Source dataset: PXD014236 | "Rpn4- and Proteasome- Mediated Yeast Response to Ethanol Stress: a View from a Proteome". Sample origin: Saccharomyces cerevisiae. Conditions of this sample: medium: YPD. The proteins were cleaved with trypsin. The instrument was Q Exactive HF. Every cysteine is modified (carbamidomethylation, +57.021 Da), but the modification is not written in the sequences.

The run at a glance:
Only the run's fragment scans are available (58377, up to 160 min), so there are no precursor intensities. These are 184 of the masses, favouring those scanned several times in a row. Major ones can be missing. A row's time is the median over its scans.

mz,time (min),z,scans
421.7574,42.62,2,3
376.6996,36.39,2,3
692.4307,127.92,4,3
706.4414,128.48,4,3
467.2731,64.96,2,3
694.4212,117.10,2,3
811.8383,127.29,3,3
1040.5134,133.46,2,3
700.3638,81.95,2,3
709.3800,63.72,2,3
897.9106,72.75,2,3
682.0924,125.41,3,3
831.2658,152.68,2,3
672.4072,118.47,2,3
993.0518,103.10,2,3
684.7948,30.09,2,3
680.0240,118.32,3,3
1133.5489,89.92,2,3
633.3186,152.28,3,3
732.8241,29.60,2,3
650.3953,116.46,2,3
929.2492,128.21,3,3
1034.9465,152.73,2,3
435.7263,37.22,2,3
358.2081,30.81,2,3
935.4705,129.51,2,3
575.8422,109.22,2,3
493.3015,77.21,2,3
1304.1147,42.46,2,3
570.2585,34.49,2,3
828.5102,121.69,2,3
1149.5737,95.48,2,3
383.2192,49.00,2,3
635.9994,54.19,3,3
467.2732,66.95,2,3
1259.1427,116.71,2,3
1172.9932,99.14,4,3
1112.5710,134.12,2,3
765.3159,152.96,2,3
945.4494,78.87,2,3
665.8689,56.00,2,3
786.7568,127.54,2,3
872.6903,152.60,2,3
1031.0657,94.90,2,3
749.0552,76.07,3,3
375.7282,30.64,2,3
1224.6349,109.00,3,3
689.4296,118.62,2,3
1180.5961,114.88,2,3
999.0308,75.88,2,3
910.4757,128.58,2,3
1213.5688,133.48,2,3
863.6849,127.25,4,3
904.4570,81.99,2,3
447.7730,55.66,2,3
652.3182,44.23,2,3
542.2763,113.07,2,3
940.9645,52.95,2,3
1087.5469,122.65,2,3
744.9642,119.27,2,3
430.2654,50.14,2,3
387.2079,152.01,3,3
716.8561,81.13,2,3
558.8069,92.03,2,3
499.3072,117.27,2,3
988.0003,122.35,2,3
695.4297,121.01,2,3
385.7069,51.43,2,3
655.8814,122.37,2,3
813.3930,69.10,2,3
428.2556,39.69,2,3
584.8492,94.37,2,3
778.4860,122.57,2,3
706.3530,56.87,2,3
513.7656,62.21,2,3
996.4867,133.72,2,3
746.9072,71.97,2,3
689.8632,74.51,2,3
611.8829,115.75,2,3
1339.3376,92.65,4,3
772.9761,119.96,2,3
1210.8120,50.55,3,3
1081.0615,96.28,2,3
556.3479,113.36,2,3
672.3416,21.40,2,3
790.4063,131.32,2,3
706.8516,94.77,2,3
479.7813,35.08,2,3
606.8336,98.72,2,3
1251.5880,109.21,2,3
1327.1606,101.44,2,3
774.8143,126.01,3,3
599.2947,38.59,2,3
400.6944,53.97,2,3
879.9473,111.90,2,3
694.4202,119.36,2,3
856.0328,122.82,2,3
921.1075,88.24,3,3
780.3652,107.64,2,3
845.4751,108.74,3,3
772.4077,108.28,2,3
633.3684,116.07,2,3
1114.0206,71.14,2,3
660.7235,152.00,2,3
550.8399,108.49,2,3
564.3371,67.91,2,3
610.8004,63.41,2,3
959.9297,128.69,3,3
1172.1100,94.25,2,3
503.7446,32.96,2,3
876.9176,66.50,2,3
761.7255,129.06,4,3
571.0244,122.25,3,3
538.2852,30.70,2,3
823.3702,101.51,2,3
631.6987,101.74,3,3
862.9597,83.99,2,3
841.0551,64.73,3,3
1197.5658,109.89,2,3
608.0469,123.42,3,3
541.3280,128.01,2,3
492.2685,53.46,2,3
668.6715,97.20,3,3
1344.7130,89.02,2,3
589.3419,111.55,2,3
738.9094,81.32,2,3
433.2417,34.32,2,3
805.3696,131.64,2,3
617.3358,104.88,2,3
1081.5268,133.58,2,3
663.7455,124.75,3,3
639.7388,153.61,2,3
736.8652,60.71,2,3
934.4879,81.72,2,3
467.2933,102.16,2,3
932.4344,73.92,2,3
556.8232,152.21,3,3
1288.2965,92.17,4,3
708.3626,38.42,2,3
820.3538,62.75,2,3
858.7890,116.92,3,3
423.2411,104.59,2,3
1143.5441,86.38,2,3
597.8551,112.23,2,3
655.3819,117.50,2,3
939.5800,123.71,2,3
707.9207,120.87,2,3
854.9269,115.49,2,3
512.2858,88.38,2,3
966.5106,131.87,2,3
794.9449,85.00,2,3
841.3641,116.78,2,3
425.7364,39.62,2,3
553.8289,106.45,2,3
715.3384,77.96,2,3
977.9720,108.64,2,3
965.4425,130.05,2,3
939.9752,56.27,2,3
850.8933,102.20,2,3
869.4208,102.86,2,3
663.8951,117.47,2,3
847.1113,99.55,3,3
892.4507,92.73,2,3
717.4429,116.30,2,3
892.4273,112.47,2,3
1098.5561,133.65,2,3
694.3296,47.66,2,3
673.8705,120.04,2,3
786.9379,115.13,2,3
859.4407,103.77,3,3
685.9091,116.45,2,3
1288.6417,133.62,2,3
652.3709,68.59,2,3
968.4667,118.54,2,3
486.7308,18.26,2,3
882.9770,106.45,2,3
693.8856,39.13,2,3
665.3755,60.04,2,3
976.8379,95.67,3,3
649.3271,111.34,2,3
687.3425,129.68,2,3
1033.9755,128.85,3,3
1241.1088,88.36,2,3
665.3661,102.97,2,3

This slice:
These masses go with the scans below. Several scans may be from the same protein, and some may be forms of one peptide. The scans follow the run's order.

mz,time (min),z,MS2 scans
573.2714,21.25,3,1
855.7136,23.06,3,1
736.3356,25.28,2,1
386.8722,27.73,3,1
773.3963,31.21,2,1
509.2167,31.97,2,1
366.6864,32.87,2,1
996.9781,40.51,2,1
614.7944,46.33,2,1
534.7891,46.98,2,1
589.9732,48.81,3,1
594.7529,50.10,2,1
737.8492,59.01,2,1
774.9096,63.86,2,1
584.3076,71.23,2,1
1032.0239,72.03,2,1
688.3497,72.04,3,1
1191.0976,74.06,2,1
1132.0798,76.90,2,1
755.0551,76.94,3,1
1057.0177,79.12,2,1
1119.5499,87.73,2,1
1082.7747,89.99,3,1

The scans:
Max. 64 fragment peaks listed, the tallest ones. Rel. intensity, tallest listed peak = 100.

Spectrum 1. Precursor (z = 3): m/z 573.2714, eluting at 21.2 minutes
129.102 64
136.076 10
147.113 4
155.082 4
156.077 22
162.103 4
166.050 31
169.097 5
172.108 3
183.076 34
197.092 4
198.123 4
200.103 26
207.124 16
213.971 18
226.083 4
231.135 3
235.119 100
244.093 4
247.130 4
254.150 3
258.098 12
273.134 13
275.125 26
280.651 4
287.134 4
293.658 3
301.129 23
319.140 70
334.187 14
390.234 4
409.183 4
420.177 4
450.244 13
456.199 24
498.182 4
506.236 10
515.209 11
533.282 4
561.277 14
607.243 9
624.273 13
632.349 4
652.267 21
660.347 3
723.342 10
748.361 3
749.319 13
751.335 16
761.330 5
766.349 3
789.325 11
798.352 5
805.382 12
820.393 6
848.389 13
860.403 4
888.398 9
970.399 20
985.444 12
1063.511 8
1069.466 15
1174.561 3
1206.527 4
Peak identities:
319.140 y2
456.199 y3
798.352 y6
970.399 y8
1069.466 y9
1206.527 y10
200.103 b2
287.134 b3
301.129 y2-H2O
183.076 b2-NH3
172.108 a2
334.187 PHV internal
409.183 HVGD internal
450.244 SKPH internal
506.236 PHVGD internal
136.076 immonium Y
ID: AQSKPHVGDENVHHY, confident
Source protein: Co-chaperone protein SBA1 (SBA1, P28707)

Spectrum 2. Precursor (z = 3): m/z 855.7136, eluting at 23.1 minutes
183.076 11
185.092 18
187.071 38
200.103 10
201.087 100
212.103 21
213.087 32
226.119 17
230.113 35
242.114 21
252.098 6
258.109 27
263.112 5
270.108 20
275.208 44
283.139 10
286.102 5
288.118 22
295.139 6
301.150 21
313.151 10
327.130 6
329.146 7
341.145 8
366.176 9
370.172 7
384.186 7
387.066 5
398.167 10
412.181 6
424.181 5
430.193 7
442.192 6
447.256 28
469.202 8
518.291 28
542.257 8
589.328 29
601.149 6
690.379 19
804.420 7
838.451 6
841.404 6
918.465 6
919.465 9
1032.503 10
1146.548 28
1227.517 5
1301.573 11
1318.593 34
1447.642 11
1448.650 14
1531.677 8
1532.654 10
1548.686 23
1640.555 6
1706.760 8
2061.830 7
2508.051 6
Peak identities:
275.208 y2
447.256 y4
518.291 y5
589.328 y6
690.379 y7
804.420 y8
918.465 y9
1032.503 y10
1146.548 y11
1318.593 y13
1447.642 y14
1548.686 y15
1706.760 y17
201.087 b2
329.146 b4
1301.573 y13-NH3
1531.677 y15-NH3
183.076 b2-H2O
301.150 a4
187.071 GE internal
200.103 GAA internal
212.103 TGA-H2O internal
230.113 TGA internal
258.109 EAG internal
270.108 GET-H2O internal
288.118 GET internal
1448.650 y14+i
ID: AEAGETGAATSATEGDNNNNTAAGDKK, confident
Source protein: ATP-dependent RNA helicase SUB2 (SUB2, Q07478)

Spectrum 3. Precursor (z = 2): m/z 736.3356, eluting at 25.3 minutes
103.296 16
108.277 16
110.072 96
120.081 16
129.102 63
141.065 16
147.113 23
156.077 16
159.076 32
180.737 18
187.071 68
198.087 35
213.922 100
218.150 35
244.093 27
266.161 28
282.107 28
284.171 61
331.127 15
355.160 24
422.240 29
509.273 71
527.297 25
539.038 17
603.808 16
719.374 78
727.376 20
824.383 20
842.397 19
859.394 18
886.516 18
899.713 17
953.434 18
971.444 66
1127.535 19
Peak identities:
147.113 y1
284.171 y2
527.297 y5
727.376 y7
842.397 y8
971.444 y9
1127.535 y11
159.076 b2
129.102 y1-H2O
266.161 y2-H2O
824.383 y8-H2O
953.434 y9-H2O
141.065 b2-H2O
198.087 b3-H2O
187.071 GE internal
244.093 GEG internal
331.127 SGEG internal
110.072 immonium H
ID: ASGEGVEDEASGVHK, confident
Source protein: U3 small nucleolar RNA-associated protein 12 (DIP2, Q12220)

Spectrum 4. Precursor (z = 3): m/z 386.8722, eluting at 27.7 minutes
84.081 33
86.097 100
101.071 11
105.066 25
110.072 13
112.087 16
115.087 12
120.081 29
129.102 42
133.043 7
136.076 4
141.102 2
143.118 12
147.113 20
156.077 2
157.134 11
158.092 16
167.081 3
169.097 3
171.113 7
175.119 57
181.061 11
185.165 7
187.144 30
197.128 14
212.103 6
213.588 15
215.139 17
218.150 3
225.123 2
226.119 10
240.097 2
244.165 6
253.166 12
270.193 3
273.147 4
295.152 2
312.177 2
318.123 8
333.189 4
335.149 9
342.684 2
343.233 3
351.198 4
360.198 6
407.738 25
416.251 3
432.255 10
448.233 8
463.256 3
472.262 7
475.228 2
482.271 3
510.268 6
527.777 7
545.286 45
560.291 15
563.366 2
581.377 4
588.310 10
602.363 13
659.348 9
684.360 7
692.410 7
Peak identities:
175.119 y1
335.149 y2
448.233 y3
545.286 y4
273.147 y4²⁺
351.198 y5²⁺
407.738 y6²⁺
472.262 y7²⁺
158.092 y1-NH3
318.123 y2-NH3
684.360 y5-NH3
342.684 y5-NH3²⁺
463.256 y7-H2O²⁺
527.777 y8-NH3²⁺
86.097 immonium L/I
101.071 immonium Q
112.087 immonium R-NH3
133.043 immonium C(cam)
ID: SQEIRPICR, confident
Source protein: ATP-dependent RNA helicase SUB2 (SUB2, Q07478)

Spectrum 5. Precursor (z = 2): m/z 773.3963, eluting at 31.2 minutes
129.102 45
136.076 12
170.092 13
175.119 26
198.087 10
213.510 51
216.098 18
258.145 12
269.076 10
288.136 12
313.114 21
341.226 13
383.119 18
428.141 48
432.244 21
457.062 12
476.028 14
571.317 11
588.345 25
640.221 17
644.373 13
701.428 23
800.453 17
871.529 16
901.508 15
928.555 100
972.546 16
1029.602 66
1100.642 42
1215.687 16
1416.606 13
Peak identities:
432.244 y4
588.345 y5
701.428 y6
871.529 y8
928.555 y9
1029.602 y10
1100.642 y11
216.098 b2
129.102 y1-H2O
571.317 y5-NH3
198.087 b2-H2O
313.114 b3-H2O
428.141 b4-H2O
258.145 TGV internal
341.226 AIR internal
ID: QSDDATGVAIRPTSK, confident
Source protein: Cell wall protein CWP1 (CWP1, P28319)

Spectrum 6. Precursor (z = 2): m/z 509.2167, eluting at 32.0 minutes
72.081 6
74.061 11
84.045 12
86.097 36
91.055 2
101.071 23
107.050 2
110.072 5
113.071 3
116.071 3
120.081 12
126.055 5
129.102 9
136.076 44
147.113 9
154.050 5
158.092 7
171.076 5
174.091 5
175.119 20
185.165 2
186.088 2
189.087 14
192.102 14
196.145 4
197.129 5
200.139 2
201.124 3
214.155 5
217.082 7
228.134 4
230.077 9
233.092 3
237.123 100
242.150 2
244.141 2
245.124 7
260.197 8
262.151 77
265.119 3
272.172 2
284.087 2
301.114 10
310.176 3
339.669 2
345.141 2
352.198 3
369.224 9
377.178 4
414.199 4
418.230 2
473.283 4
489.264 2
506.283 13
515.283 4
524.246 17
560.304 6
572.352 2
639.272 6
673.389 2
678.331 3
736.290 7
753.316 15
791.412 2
Peak identities:
175.119 y1
262.151 y2
377.178 y3
524.246 y4
639.272 y5
753.316 y6
265.119 b2
158.092 y1-NH3
244.141 y2-H2O
245.124 y2-NH3
736.290 y6-NH3
74.061 a1
237.123 a2
230.077 ND internal
120.081 immonium F
136.076 immonium Y
ID: TYNDFDSR, confident
Source protein: Magnesium-activated aldehyde dehydrogenase, cytosolic (ALD6, P54115)

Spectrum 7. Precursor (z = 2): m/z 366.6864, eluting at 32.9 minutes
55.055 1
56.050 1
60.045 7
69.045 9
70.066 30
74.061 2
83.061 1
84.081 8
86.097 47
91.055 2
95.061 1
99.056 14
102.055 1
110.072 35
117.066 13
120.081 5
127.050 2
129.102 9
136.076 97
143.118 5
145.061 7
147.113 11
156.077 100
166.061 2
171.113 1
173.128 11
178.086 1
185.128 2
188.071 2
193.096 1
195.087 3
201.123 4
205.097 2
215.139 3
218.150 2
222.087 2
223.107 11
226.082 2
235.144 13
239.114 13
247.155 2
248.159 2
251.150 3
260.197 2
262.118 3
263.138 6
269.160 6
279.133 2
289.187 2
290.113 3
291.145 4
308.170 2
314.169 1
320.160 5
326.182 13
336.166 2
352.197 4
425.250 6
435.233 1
Peak identities:
156.077 y1
269.160 y2
326.182 y3
425.250 y4
145.061 b2
251.150 y2-H2O
308.170 y3-H2O
127.050 b2-H2O
290.113 b3-H2O
117.066 a2
143.118 GI-CO internal
171.113 GI internal
235.144 YV-CO internal
263.138 YV internal
320.160 YVG internal
60.045 immonium S
86.097 immonium L/I
110.072 immonium H
136.076 immonium Y
ID: GSYVGIH, confident
Source protein: ATP-dependent RNA helicase SUB2 (SUB2, Q07478)

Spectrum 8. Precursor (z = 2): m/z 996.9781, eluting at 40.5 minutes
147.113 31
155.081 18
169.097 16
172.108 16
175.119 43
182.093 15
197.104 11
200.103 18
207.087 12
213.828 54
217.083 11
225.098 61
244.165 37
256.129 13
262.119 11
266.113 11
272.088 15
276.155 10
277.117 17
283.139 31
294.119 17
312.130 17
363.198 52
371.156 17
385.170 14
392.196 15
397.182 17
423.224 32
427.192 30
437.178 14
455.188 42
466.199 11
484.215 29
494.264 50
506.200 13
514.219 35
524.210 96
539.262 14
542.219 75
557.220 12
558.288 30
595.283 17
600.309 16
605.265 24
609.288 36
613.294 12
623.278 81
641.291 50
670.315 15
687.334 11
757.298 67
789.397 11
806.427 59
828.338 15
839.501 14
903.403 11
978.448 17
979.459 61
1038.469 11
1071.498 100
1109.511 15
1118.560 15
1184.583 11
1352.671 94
Peak identities:
147.113 y1
244.165 y2
558.288 y5
687.334 y6
903.403 y8
1071.498 y10
1184.583 y11
1352.671 y13
455.188 b4
542.219 b5
641.291 b6
437.178 b4-H2O
524.210 b5-H2O
623.278 b6-H2O
427.192 a4
613.294 a6
256.129 PAS internal
294.119 SHS-H2O internal
312.130 SHS internal
385.170 PASE internal
ID: TESHSVPAIPASEEQDAPK, confident
Source protein: Ribosome assembly protein RRB1 (RRB1, Q04225)

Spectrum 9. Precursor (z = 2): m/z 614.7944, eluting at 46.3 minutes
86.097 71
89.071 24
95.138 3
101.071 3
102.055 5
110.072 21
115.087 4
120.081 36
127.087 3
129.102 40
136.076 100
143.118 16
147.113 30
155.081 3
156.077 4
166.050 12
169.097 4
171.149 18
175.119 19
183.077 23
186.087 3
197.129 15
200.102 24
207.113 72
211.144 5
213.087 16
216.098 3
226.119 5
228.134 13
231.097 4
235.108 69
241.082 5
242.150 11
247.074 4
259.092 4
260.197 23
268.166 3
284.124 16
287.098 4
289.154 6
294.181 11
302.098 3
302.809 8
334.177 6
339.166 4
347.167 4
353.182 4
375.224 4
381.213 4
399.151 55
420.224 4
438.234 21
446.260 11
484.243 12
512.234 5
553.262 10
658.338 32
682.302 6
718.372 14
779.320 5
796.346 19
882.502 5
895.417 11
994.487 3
Peak identities:
147.113 y1
294.181 y2
381.213 y3
438.234 y4
553.262 y5
682.302 y6
796.346 y7
895.417 y8
994.487 y9
235.108 b2
334.177 b3
129.102 y1-H2O
420.224 y4-H2O
779.320 y7-NH3
207.113 a2
302.098 EDG internal
102.055 immonium E
120.081 immonium F
136.076 immonium Y
ID: YAVVNEDGSFK, confident
Source protein: Cell wall protein CWP1 (CWP1, P28319)

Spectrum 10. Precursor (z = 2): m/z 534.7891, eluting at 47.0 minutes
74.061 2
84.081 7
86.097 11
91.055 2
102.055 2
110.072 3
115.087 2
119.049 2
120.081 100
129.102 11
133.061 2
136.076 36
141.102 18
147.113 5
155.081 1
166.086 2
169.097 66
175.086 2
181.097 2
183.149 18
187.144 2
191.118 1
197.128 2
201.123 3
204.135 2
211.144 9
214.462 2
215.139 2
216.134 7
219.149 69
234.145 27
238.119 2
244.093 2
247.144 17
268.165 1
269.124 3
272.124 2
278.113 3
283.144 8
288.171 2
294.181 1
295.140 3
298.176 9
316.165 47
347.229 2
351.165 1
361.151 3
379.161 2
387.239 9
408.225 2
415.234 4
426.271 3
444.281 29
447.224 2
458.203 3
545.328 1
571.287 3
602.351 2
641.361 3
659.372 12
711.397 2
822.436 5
Peak identities:
147.113 y1
234.145 y2
347.229 y3
444.281 y4
545.328 y5
602.351 y6
659.372 y7
822.436 y8
247.144 b2
129.102 y1-H2O
216.134 y2-H2O
426.271 y4-H2O
641.361 y7-H2O
219.149 a2
183.149 PI-CO internal
201.123 IS internal
211.144 PI internal
278.113 YGG internal
298.176 PIS internal
379.161 YGGT internal
74.061 immonium T
84.081 immonium K-NH3
86.097 immonium L/I
120.081 immonium F
136.076 immonium Y
ID: VFYGGTPISK, confident
Source protein: ATP-dependent RNA helicase SUB2 (SUB2, Q07478)

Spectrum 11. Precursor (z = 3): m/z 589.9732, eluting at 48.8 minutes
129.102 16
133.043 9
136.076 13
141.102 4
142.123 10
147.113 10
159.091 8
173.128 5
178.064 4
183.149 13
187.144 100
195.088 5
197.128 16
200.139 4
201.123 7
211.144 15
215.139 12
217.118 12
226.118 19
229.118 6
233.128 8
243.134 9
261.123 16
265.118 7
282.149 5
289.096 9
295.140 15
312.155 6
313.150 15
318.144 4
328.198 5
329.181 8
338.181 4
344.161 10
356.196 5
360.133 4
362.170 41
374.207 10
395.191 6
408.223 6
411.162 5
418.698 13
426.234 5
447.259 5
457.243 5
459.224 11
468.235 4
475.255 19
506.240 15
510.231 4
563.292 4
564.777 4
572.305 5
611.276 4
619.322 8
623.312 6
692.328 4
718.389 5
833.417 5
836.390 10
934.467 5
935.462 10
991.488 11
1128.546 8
Peak identities:
147.113 y1
506.240 y4
619.322 y5
718.389 y6
833.417 y7
934.467 y8
991.488 y9
1128.546 y10
564.777 y10²⁺
215.139 b2
129.102 y1-H2O
200.139 y2-H2O
201.123 y2-NH3
328.198 y3-H2O
329.181 y3-NH3
459.224 y8-NH3²⁺
197.128 b2-H2O
187.144 a2
295.140 PQS-H2O internal
313.150 PQS internal
338.181 SIH internal
360.133 CQA internal
411.162 HGTD internal
426.234 IPQS internal
563.292 PQSIH internal
133.043 immonium C(cam)
ID: TIPQSIHGTDVLCQAK, confident
Source protein: ATP-dependent RNA helicase SUB2 (SUB2, Q07478)

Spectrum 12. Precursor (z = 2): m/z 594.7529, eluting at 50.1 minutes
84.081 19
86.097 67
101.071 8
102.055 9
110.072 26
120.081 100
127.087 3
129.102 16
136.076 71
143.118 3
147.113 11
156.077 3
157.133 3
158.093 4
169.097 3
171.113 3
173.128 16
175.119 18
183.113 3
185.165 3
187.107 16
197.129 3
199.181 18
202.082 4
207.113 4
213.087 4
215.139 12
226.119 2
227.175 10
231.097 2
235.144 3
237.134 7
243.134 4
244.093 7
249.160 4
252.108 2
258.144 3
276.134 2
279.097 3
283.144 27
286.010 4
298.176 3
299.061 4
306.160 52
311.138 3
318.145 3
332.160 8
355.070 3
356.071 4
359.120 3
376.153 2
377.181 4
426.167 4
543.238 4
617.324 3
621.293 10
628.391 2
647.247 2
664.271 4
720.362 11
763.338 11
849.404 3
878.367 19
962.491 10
Peak identities:
175.119 y1
306.160 y2
664.271 y5
763.338 y6
878.367 y7
311.138 b2
426.167 b3
158.093 y1-NH3
647.247 y5-NH3
283.144 a2
244.093 NE internal
279.097 YD internal
359.120 NED internal
102.055 immonium E
120.081 immonium F
136.076 immonium Y
ID: FYDVNEDMR, confident
Source protein: Magnesium-activated aldehyde dehydrogenase, cytosolic (ALD6, P54115)

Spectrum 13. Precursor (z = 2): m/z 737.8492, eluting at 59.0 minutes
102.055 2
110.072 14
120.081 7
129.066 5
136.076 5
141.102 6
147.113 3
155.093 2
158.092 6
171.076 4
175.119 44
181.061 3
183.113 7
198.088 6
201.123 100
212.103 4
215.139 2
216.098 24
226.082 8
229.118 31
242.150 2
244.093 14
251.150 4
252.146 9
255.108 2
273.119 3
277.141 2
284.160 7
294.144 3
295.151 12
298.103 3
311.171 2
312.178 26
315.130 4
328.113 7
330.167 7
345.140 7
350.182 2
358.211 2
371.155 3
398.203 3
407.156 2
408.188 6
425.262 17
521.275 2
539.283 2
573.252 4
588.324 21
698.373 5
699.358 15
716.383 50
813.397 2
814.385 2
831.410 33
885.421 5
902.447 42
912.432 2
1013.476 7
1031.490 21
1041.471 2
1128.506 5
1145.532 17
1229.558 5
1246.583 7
Peak identities:
175.119 y1
312.178 y2
425.262 y3
588.324 y4
716.383 y5
831.410 y6
902.447 y7
1031.490 y8
1145.532 y9
1246.583 y10
229.118 b2
330.167 b3
573.252 b5
158.092 y1-NH3
295.151 y2-NH3
699.358 y5-NH3
813.397 y6-H2O
814.385 y6-NH3
885.421 y7-NH3
1013.476 y8-H2O
1128.506 y9-NH3
1229.558 y10-NH3
201.123 a2
198.088 TN-H2O internal
215.139 LT internal
216.098 TN internal
226.082 NE-H2O internal
244.093 NE internal
251.150 LH internal
315.130 NEA internal
345.140 TNE internal
407.156 DQY internal
102.055 immonium E
110.072 immonium H
136.076 immonium Y
ID: DLTNEADQYLHR, confident
Source protein: ATP-dependent RNA helicase SUB2 (SUB2, Q07478)

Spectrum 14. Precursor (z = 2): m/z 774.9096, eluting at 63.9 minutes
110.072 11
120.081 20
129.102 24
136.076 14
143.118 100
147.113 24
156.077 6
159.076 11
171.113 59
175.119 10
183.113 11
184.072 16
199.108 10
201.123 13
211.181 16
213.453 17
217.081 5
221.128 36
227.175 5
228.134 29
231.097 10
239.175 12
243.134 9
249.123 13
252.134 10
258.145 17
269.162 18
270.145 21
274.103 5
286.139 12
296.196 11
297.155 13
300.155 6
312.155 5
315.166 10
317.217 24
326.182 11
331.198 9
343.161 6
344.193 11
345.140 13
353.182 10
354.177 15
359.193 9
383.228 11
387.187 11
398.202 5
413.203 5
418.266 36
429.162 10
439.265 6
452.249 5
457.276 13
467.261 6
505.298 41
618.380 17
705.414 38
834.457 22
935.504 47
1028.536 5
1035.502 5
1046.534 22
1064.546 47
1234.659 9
Peak identities:
147.113 y1
317.217 y3
418.266 y4
505.298 y5
618.380 y6
705.414 y7
834.457 y8
935.504 y9
1064.546 y10
1234.659 y12
171.113 b2
228.134 b3
315.166 b4
129.102 y1-H2O
1046.534 y10-H2O
297.155 b4-H2O
354.177 b5-H2O
467.261 b6-H2O
143.118 a2
159.076 TG internal
183.113 SL-H2O internal
201.123 SL internal
217.081 ES internal
231.097 ET internal
243.134 IE internal
258.145 LGS internal
300.155 GIE internal
359.193 LSTG internal
387.187 SGIE internal
ID: GLGSGIETESLSTGLK, confident
Source protein: Magnesium-activated aldehyde dehydrogenase, cytosolic (ALD6, P54115)

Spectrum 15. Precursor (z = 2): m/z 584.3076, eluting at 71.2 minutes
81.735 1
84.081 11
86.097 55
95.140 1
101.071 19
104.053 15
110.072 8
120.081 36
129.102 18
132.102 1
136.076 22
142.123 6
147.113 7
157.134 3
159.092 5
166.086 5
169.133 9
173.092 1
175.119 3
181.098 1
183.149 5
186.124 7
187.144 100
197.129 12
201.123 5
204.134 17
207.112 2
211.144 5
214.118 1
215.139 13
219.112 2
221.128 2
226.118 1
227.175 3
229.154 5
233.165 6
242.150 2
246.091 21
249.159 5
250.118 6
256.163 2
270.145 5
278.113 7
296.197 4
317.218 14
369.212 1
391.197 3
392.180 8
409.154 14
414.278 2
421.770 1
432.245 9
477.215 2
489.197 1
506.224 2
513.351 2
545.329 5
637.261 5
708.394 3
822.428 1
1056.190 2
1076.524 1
Peak identities:
147.113 y1
204.134 y2
317.218 y3
432.245 y4
545.329 y5
708.394 y6
822.428 y7
215.139 b2
129.102 y1-H2O
186.124 y2-H2O
197.129 b2-H2O
187.144 a2
246.091 MN internal
250.118 NY-CO internal
278.113 NY internal
391.197 NYI internal
392.180 YID internal
409.154 MNY internal
506.224 NYID internal
84.081 immonium K-NH3
86.097 immonium L/I
104.053 immonium M
136.076 immonium Y
ID: TIMNYIDIGK, confident
Source protein: Magnesium-activated aldehyde dehydrogenase, cytosolic (ALD6, P54115)

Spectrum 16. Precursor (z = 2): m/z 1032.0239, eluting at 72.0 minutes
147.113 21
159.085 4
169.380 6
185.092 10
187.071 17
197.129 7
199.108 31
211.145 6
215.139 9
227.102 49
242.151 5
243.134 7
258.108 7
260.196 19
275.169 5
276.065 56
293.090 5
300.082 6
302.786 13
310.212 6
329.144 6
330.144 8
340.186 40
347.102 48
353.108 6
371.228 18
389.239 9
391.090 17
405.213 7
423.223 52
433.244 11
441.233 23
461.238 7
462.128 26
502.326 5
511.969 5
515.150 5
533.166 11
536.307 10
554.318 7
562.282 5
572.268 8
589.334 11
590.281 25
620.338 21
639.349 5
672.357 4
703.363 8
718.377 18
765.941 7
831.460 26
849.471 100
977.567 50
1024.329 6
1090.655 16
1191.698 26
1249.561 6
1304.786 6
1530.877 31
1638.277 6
Peak identities:
147.113 y1
260.196 y2
389.239 y3
502.326 y4
849.471 y7
977.567 y8
1090.655 y9
1191.698 y10
1304.786 y11
1530.877 y13
765.941 y13²⁺
187.071 b2
347.102 b3
462.128 b4
533.166 b5
371.228 y3-H2O
831.460 y7-H2O
515.150 b5-H2O
185.092 PS internal
197.129 LT-H2O internal
199.108 PE-CO internal
215.139 LT internal
227.102 PE internal
243.134 EL internal
276.065 DC internal
340.186 PEL internal
391.090 DCD internal
441.233 PELT internal
461.238 PSYI internal
554.318 PELTI internal
590.281 PSYIE internal
703.363 PSYIEL internal
ID: ADCDAPELTIKPSYIELK, confident
Source protein: Co-chaperone protein SBA1 (SBA1, P28707)

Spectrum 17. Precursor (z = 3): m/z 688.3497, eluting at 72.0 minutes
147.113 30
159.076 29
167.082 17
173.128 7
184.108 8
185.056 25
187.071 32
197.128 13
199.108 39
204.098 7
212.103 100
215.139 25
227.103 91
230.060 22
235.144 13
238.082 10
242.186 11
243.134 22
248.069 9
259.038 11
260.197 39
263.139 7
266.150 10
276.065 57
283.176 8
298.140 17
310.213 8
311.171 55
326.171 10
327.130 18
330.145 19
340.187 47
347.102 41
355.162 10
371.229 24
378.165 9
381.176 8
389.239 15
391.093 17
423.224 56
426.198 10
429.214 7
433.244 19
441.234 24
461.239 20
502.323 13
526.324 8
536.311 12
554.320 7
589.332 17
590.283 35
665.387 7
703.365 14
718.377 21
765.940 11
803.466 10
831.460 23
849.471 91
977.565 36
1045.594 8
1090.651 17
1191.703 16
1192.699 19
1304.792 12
The same neutral mass as scan 16, at another charge and at about the same time. Recurring here: scan 16's y3, y4, y7, y8, y9, y10, y11 and y13²⁺.
Peak identities:
147.113 y1
260.197 y2
389.239 y3
502.323 y4
665.387 y5
849.471 y7
977.565 y8
1090.651 y9
1191.703 y10
1304.792 y11
765.940 y13²⁺
187.071 b2
347.102 b3
242.186 y2-H2O
371.229 y3-H2O
831.460 y7-H2O
159.076 a2
298.140 APE internal
340.187 PEL internal
391.093 DCD internal
441.234 PELT internal
461.239 PSYI internal
554.320 PELTI internal
590.283 PSYIE internal
703.365 PSYIEL internal
1192.699 y10+i
ID: ADCDAPELTIKPSYIELK, confident
Source protein: Co-chaperone protein SBA1 (SBA1, P28707)

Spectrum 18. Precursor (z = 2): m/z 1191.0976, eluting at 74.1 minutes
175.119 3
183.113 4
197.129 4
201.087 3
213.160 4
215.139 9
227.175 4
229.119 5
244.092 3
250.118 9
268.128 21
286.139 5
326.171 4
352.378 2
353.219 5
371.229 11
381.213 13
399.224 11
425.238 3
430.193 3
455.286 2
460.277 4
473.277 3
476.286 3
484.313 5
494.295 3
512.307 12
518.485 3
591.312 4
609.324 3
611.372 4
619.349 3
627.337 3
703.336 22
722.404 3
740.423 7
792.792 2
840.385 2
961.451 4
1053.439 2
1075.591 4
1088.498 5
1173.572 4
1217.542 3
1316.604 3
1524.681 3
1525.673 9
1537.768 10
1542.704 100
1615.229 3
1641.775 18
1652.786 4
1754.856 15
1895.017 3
Peak identities:
175.119 y1
703.336 y6
1088.498 y9
1217.542 y10
1316.604 y11
1542.704 y13
1641.775 y14
1754.856 y15
229.119 b2
326.171 b3
627.337 b6
740.423 b7
1524.681 y13-H2O
1525.673 y13-NH3
609.324 b6-H2O
722.404 b7-H2O
197.129 VP internal
213.160 LV internal
215.139 TI internal
227.175 IL internal
268.128 PST-H2O internal
286.139 PST internal
399.224 PSTI internal
425.238 VPEV internal
512.307 PSTIL internal
ID: EVPSTILVPEVEQQEPSQSER, confident
Source protein: Inner nuclear membrane protein SRC1 (SRC1, Q03707)

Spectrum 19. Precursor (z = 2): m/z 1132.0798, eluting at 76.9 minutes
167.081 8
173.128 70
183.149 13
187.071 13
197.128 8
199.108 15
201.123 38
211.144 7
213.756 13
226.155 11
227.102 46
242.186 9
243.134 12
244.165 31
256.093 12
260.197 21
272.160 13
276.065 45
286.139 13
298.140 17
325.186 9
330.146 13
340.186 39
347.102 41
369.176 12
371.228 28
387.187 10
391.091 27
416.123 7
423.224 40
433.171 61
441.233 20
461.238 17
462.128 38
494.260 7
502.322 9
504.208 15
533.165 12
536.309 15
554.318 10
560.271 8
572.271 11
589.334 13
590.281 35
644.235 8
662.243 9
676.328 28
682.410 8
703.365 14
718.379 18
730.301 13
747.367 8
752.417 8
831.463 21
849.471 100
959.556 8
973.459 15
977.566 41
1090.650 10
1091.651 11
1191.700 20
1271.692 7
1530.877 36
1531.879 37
Compared with scan 16, the neutral mass is about 200.11 Da heavier. Recurring here: scan 16's y2, y4, y7, y8, y9, y10 and y13. Shifted by that mass: that scan's b2 to 387.187 (b4 here), b4 to 662.243 (b6 here).
Peak identities:
260.197 y2
502.322 y4
752.417 y6
849.471 y7
977.566 y8
1090.650 y9
1191.700 y10
1530.877 y13
201.123 b2
272.160 b3
387.187 b4
662.243 b6
242.186 y2-H2O
371.228 y3-H2O
831.463 y7-H2O
959.556 y8-H2O
369.176 b4-H2O
644.235 b6-H2O
747.367 b14-H2O²⁺
173.128 a2
244.165 a3
298.140 APE internal
340.186 PEL internal
347.102 ADC internal
391.091 DCD internal
441.233 PELT internal
461.238 PSYI internal
462.128 ADCD internal
554.318 PELTI internal
590.281 PSYIE internal
682.410 PELTIK internal
703.365 PSYIEL internal
1091.651 y9+i
1531.879 y13+i
ID: SIADCDAPELTIKPSYIELK, confident
Source protein: Co-chaperone protein SBA1 (SBA1, P28707)

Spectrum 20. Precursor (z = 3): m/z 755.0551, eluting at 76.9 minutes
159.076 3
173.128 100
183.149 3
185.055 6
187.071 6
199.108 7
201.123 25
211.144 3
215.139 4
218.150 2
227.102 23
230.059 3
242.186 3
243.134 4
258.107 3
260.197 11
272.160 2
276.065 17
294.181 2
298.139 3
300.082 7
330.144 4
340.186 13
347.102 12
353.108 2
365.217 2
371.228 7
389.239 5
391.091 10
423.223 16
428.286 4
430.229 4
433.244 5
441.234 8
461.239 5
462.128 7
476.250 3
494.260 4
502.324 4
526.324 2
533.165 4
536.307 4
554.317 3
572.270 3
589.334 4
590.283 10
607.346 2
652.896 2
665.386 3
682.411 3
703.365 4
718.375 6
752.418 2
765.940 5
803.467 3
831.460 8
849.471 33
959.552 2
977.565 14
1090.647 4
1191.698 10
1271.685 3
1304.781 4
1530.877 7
Same neutral mass as scan 19, in a different charge state and at about the same time. The peaks in common include scan 19's y2, y4, y6, y7, y8, y9, y10 and y13.
Peak identities:
260.197 y2
389.239 y3
502.324 y4
665.386 y5
752.418 y6
849.471 y7
977.565 y8
1090.647 y9
1191.698 y10
1304.781 y11
652.896 y11²⁺
1530.877 y13
765.940 y13²⁺
201.123 b2
272.160 b3
242.186 y2-H2O
371.228 y3-H2O
831.460 y7-H2O
959.552 y8-H2O
173.128 a2
159.076 AD-CO internal
187.071 AD internal
199.108 PE-CO internal
215.139 LT internal
227.102 PE internal
243.134 EL internal
276.065 DC internal
298.139 APE internal
340.186 PEL internal
347.102 ADC internal
391.091 DCD internal
441.234 PELT internal
461.239 PSYI internal
462.128 ADCD internal
476.250 KPSY internal
554.317 PELTI internal
590.283 PSYIE internal
682.411 PELTIK internal
703.365 PSYIEL internal
ID: SIADCDAPELTIKPSYIELK, confident
Source protein: Co-chaperone protein SBA1 (SBA1, P28707)

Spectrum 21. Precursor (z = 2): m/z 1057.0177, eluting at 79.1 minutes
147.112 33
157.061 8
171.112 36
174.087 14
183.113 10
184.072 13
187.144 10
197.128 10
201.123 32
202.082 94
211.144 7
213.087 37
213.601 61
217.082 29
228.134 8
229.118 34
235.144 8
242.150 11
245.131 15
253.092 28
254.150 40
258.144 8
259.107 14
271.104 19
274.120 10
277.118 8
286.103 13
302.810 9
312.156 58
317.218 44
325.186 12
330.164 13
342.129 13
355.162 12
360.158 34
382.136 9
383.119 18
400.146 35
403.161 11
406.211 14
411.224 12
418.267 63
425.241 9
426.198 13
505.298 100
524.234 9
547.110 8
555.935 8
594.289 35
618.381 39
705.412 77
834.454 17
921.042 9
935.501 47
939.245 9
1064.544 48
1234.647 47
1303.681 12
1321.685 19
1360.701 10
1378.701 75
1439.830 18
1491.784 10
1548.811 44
Compared with scan 14, the neutral mass is about 564.22 Da heavier. The peaks in common include that scan's y4, y5, y6, y7, y8, y9, y10 and y12.
Peak identities:
147.112 y1
317.218 y3
418.267 y4
505.298 y5
618.381 y6
705.412 y7
834.454 y8
935.501 y9
1064.544 y10
1234.647 y12
1321.685 y13
1378.701 y14
1491.784 y15
1548.811 y16
202.082 b2
1303.681 y13-H2O
1360.701 y14-H2O
184.072 b2-H2O
271.104 b3-H2O
400.146 b4-H2O
174.087 a2
171.112 GL internal
183.113 SL-H2O internal
201.123 SL internal
217.082 SE internal
228.134 GLG internal
258.144 LGS internal
259.107 EF-H2O internal
277.118 EF internal
312.156 ESL-H2O internal
330.164 ESL internal
ID: NSSEFGLGSGIETESLSTGLK, confident
Source protein: Magnesium-activated aldehyde dehydrogenase, cytosolic (ALD6, P54115)

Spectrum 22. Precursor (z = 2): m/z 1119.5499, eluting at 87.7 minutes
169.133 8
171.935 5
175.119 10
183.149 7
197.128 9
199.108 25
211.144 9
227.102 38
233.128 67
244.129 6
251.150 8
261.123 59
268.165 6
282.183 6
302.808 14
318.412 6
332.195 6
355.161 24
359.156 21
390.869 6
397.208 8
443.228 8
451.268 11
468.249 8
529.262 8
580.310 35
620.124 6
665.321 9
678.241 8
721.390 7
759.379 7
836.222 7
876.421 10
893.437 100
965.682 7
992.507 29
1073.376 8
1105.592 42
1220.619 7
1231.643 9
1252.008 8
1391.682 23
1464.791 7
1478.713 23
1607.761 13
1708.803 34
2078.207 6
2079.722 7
Peak identities:
175.119 y1
451.268 y3
580.310 y4
893.437 y7
992.507 y8
1105.592 y9
1220.619 y10
1391.682 y12
1478.713 y13
1607.761 y14
1708.803 y15
268.165 b3
169.133 VP-CO internal
183.149 IP-CO internal
197.128 VP internal
199.108 PT internal
211.144 IP internal
233.128 PY-CO internal
261.123 PY internal
ID: GIPYVTESGNDIVPTDELYR, confident
Source protein: U1 SNP1-associating protein 1 (USA1, Q03714)

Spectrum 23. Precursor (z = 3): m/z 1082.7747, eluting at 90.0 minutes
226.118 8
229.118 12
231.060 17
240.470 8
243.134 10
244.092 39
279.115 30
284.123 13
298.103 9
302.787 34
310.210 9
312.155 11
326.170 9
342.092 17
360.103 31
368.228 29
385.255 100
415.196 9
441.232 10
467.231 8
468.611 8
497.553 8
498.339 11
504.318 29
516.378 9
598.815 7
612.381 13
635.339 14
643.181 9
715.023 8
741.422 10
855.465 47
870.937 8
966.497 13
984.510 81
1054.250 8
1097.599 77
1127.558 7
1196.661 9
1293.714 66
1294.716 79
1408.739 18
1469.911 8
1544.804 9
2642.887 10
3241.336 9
Peak identities:
385.255 y3
498.339 y4
612.381 y5
741.422 y6
855.465 y7
984.510 y8
1097.599 y9
1196.661 y10
1293.714 y11
1408.739 y12
231.060 b2
368.228 y3-NH3
966.497 y8-H2O
643.181 b6-NH3
243.134 IE internal
244.092 NE internal
310.210 PVI internal
312.155 VDP internal
342.092 EDD-H2O internal
360.103 EDD internal
1294.716 y11+i
ID: DDNEGEDDEEDDEDDVDPVIENENIPLR selected as M+2, leaning; alternatively DDENGEDDEEDDEDDVDPVIENENIPLR selected as M+2, doubtful
Source protein: Ribosome assembly protein RRB1 (RRB1, Q04225), if the peptide is right

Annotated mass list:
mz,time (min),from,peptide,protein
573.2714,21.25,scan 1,AQSKPHVGDENVHHY,SBA1
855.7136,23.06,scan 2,AEAGETGAATSATEGDNNNNTAAGDKK,SUB2
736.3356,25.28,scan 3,ASGEGVEDEASGVHK,DIP2
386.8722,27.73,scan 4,SQEIRPICR,SUB2
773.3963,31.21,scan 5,QSDDATGVAIRPTSK,CWP1
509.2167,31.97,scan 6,TYNDFDSR,ALD6
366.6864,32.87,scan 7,GSYVGIH,SUB2
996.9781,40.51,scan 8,TESHSVPAIPASEEQDAPK,RRB1
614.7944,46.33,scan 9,YAVVNEDGSFK,CWP1
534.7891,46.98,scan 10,VFYGGTPISK,SUB2
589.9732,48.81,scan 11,TIPQSIHGTDVLCQAK,SUB2
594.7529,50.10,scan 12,FYDVNEDMR,ALD6
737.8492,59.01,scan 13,DLTNEADQYLHR,SUB2
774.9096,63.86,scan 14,GLGSGIETESLSTGLK,ALD6
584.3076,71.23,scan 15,TIMNYIDIGK,ALD6
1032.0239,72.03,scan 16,ADCDAPELTIKPSYIELK,SBA1
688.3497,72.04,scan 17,ADCDAPELTIKPSYIELK,SBA1
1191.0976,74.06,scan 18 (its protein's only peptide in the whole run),EVPSTILVPEVEQQEPSQSER,SRC1 (rests on one peptide)
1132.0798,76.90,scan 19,SIADCDAPELTIKPSYIELK,SBA1
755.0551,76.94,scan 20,SIADCDAPELTIKPSYIELK,SBA1
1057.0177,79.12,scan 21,NSSEFGLGSGIETESLSTGLK,ALD6
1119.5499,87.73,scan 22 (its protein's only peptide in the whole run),GIPYVTESGNDIVPTDELYR,USA1 (rests on one peptide)
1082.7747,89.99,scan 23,DDNEGEDDEEDDEDDVDPVIENENIPLR selected as M+2 (uncertain),"RRB1, if the peptide is right"

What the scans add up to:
- Scans 1, 16, 17, 19 and 20: 3 peptides of Co-chaperone protein SBA1 (SBA1, P28707). These scans cover residues 31-65 of its 216 residues.
- Scans 2, 4, 7, 10, 11 and 13: 6 peptides of ATP-dependent RNA helicase SUB2 (SUB2, Q07478). These scans cover residues 27-60, 92-107, 164-173, 251-259 and 382-393 of its 446 residues.
- Scans 5 and 9: 2 peptides of Cell wall protein CWP1 (CWP1, P28319). These scans cover residues 74-84 and 125-139 of its 239 residues.
- Scans 6, 12, 14, 15 and 21: 5 peptides of Magnesium-activated aldehyde dehydrogenase, cytosolic (ALD6, P54115). These scans cover residues 357-366, 391-399, 426-446 and 460-467 of its 500 residues.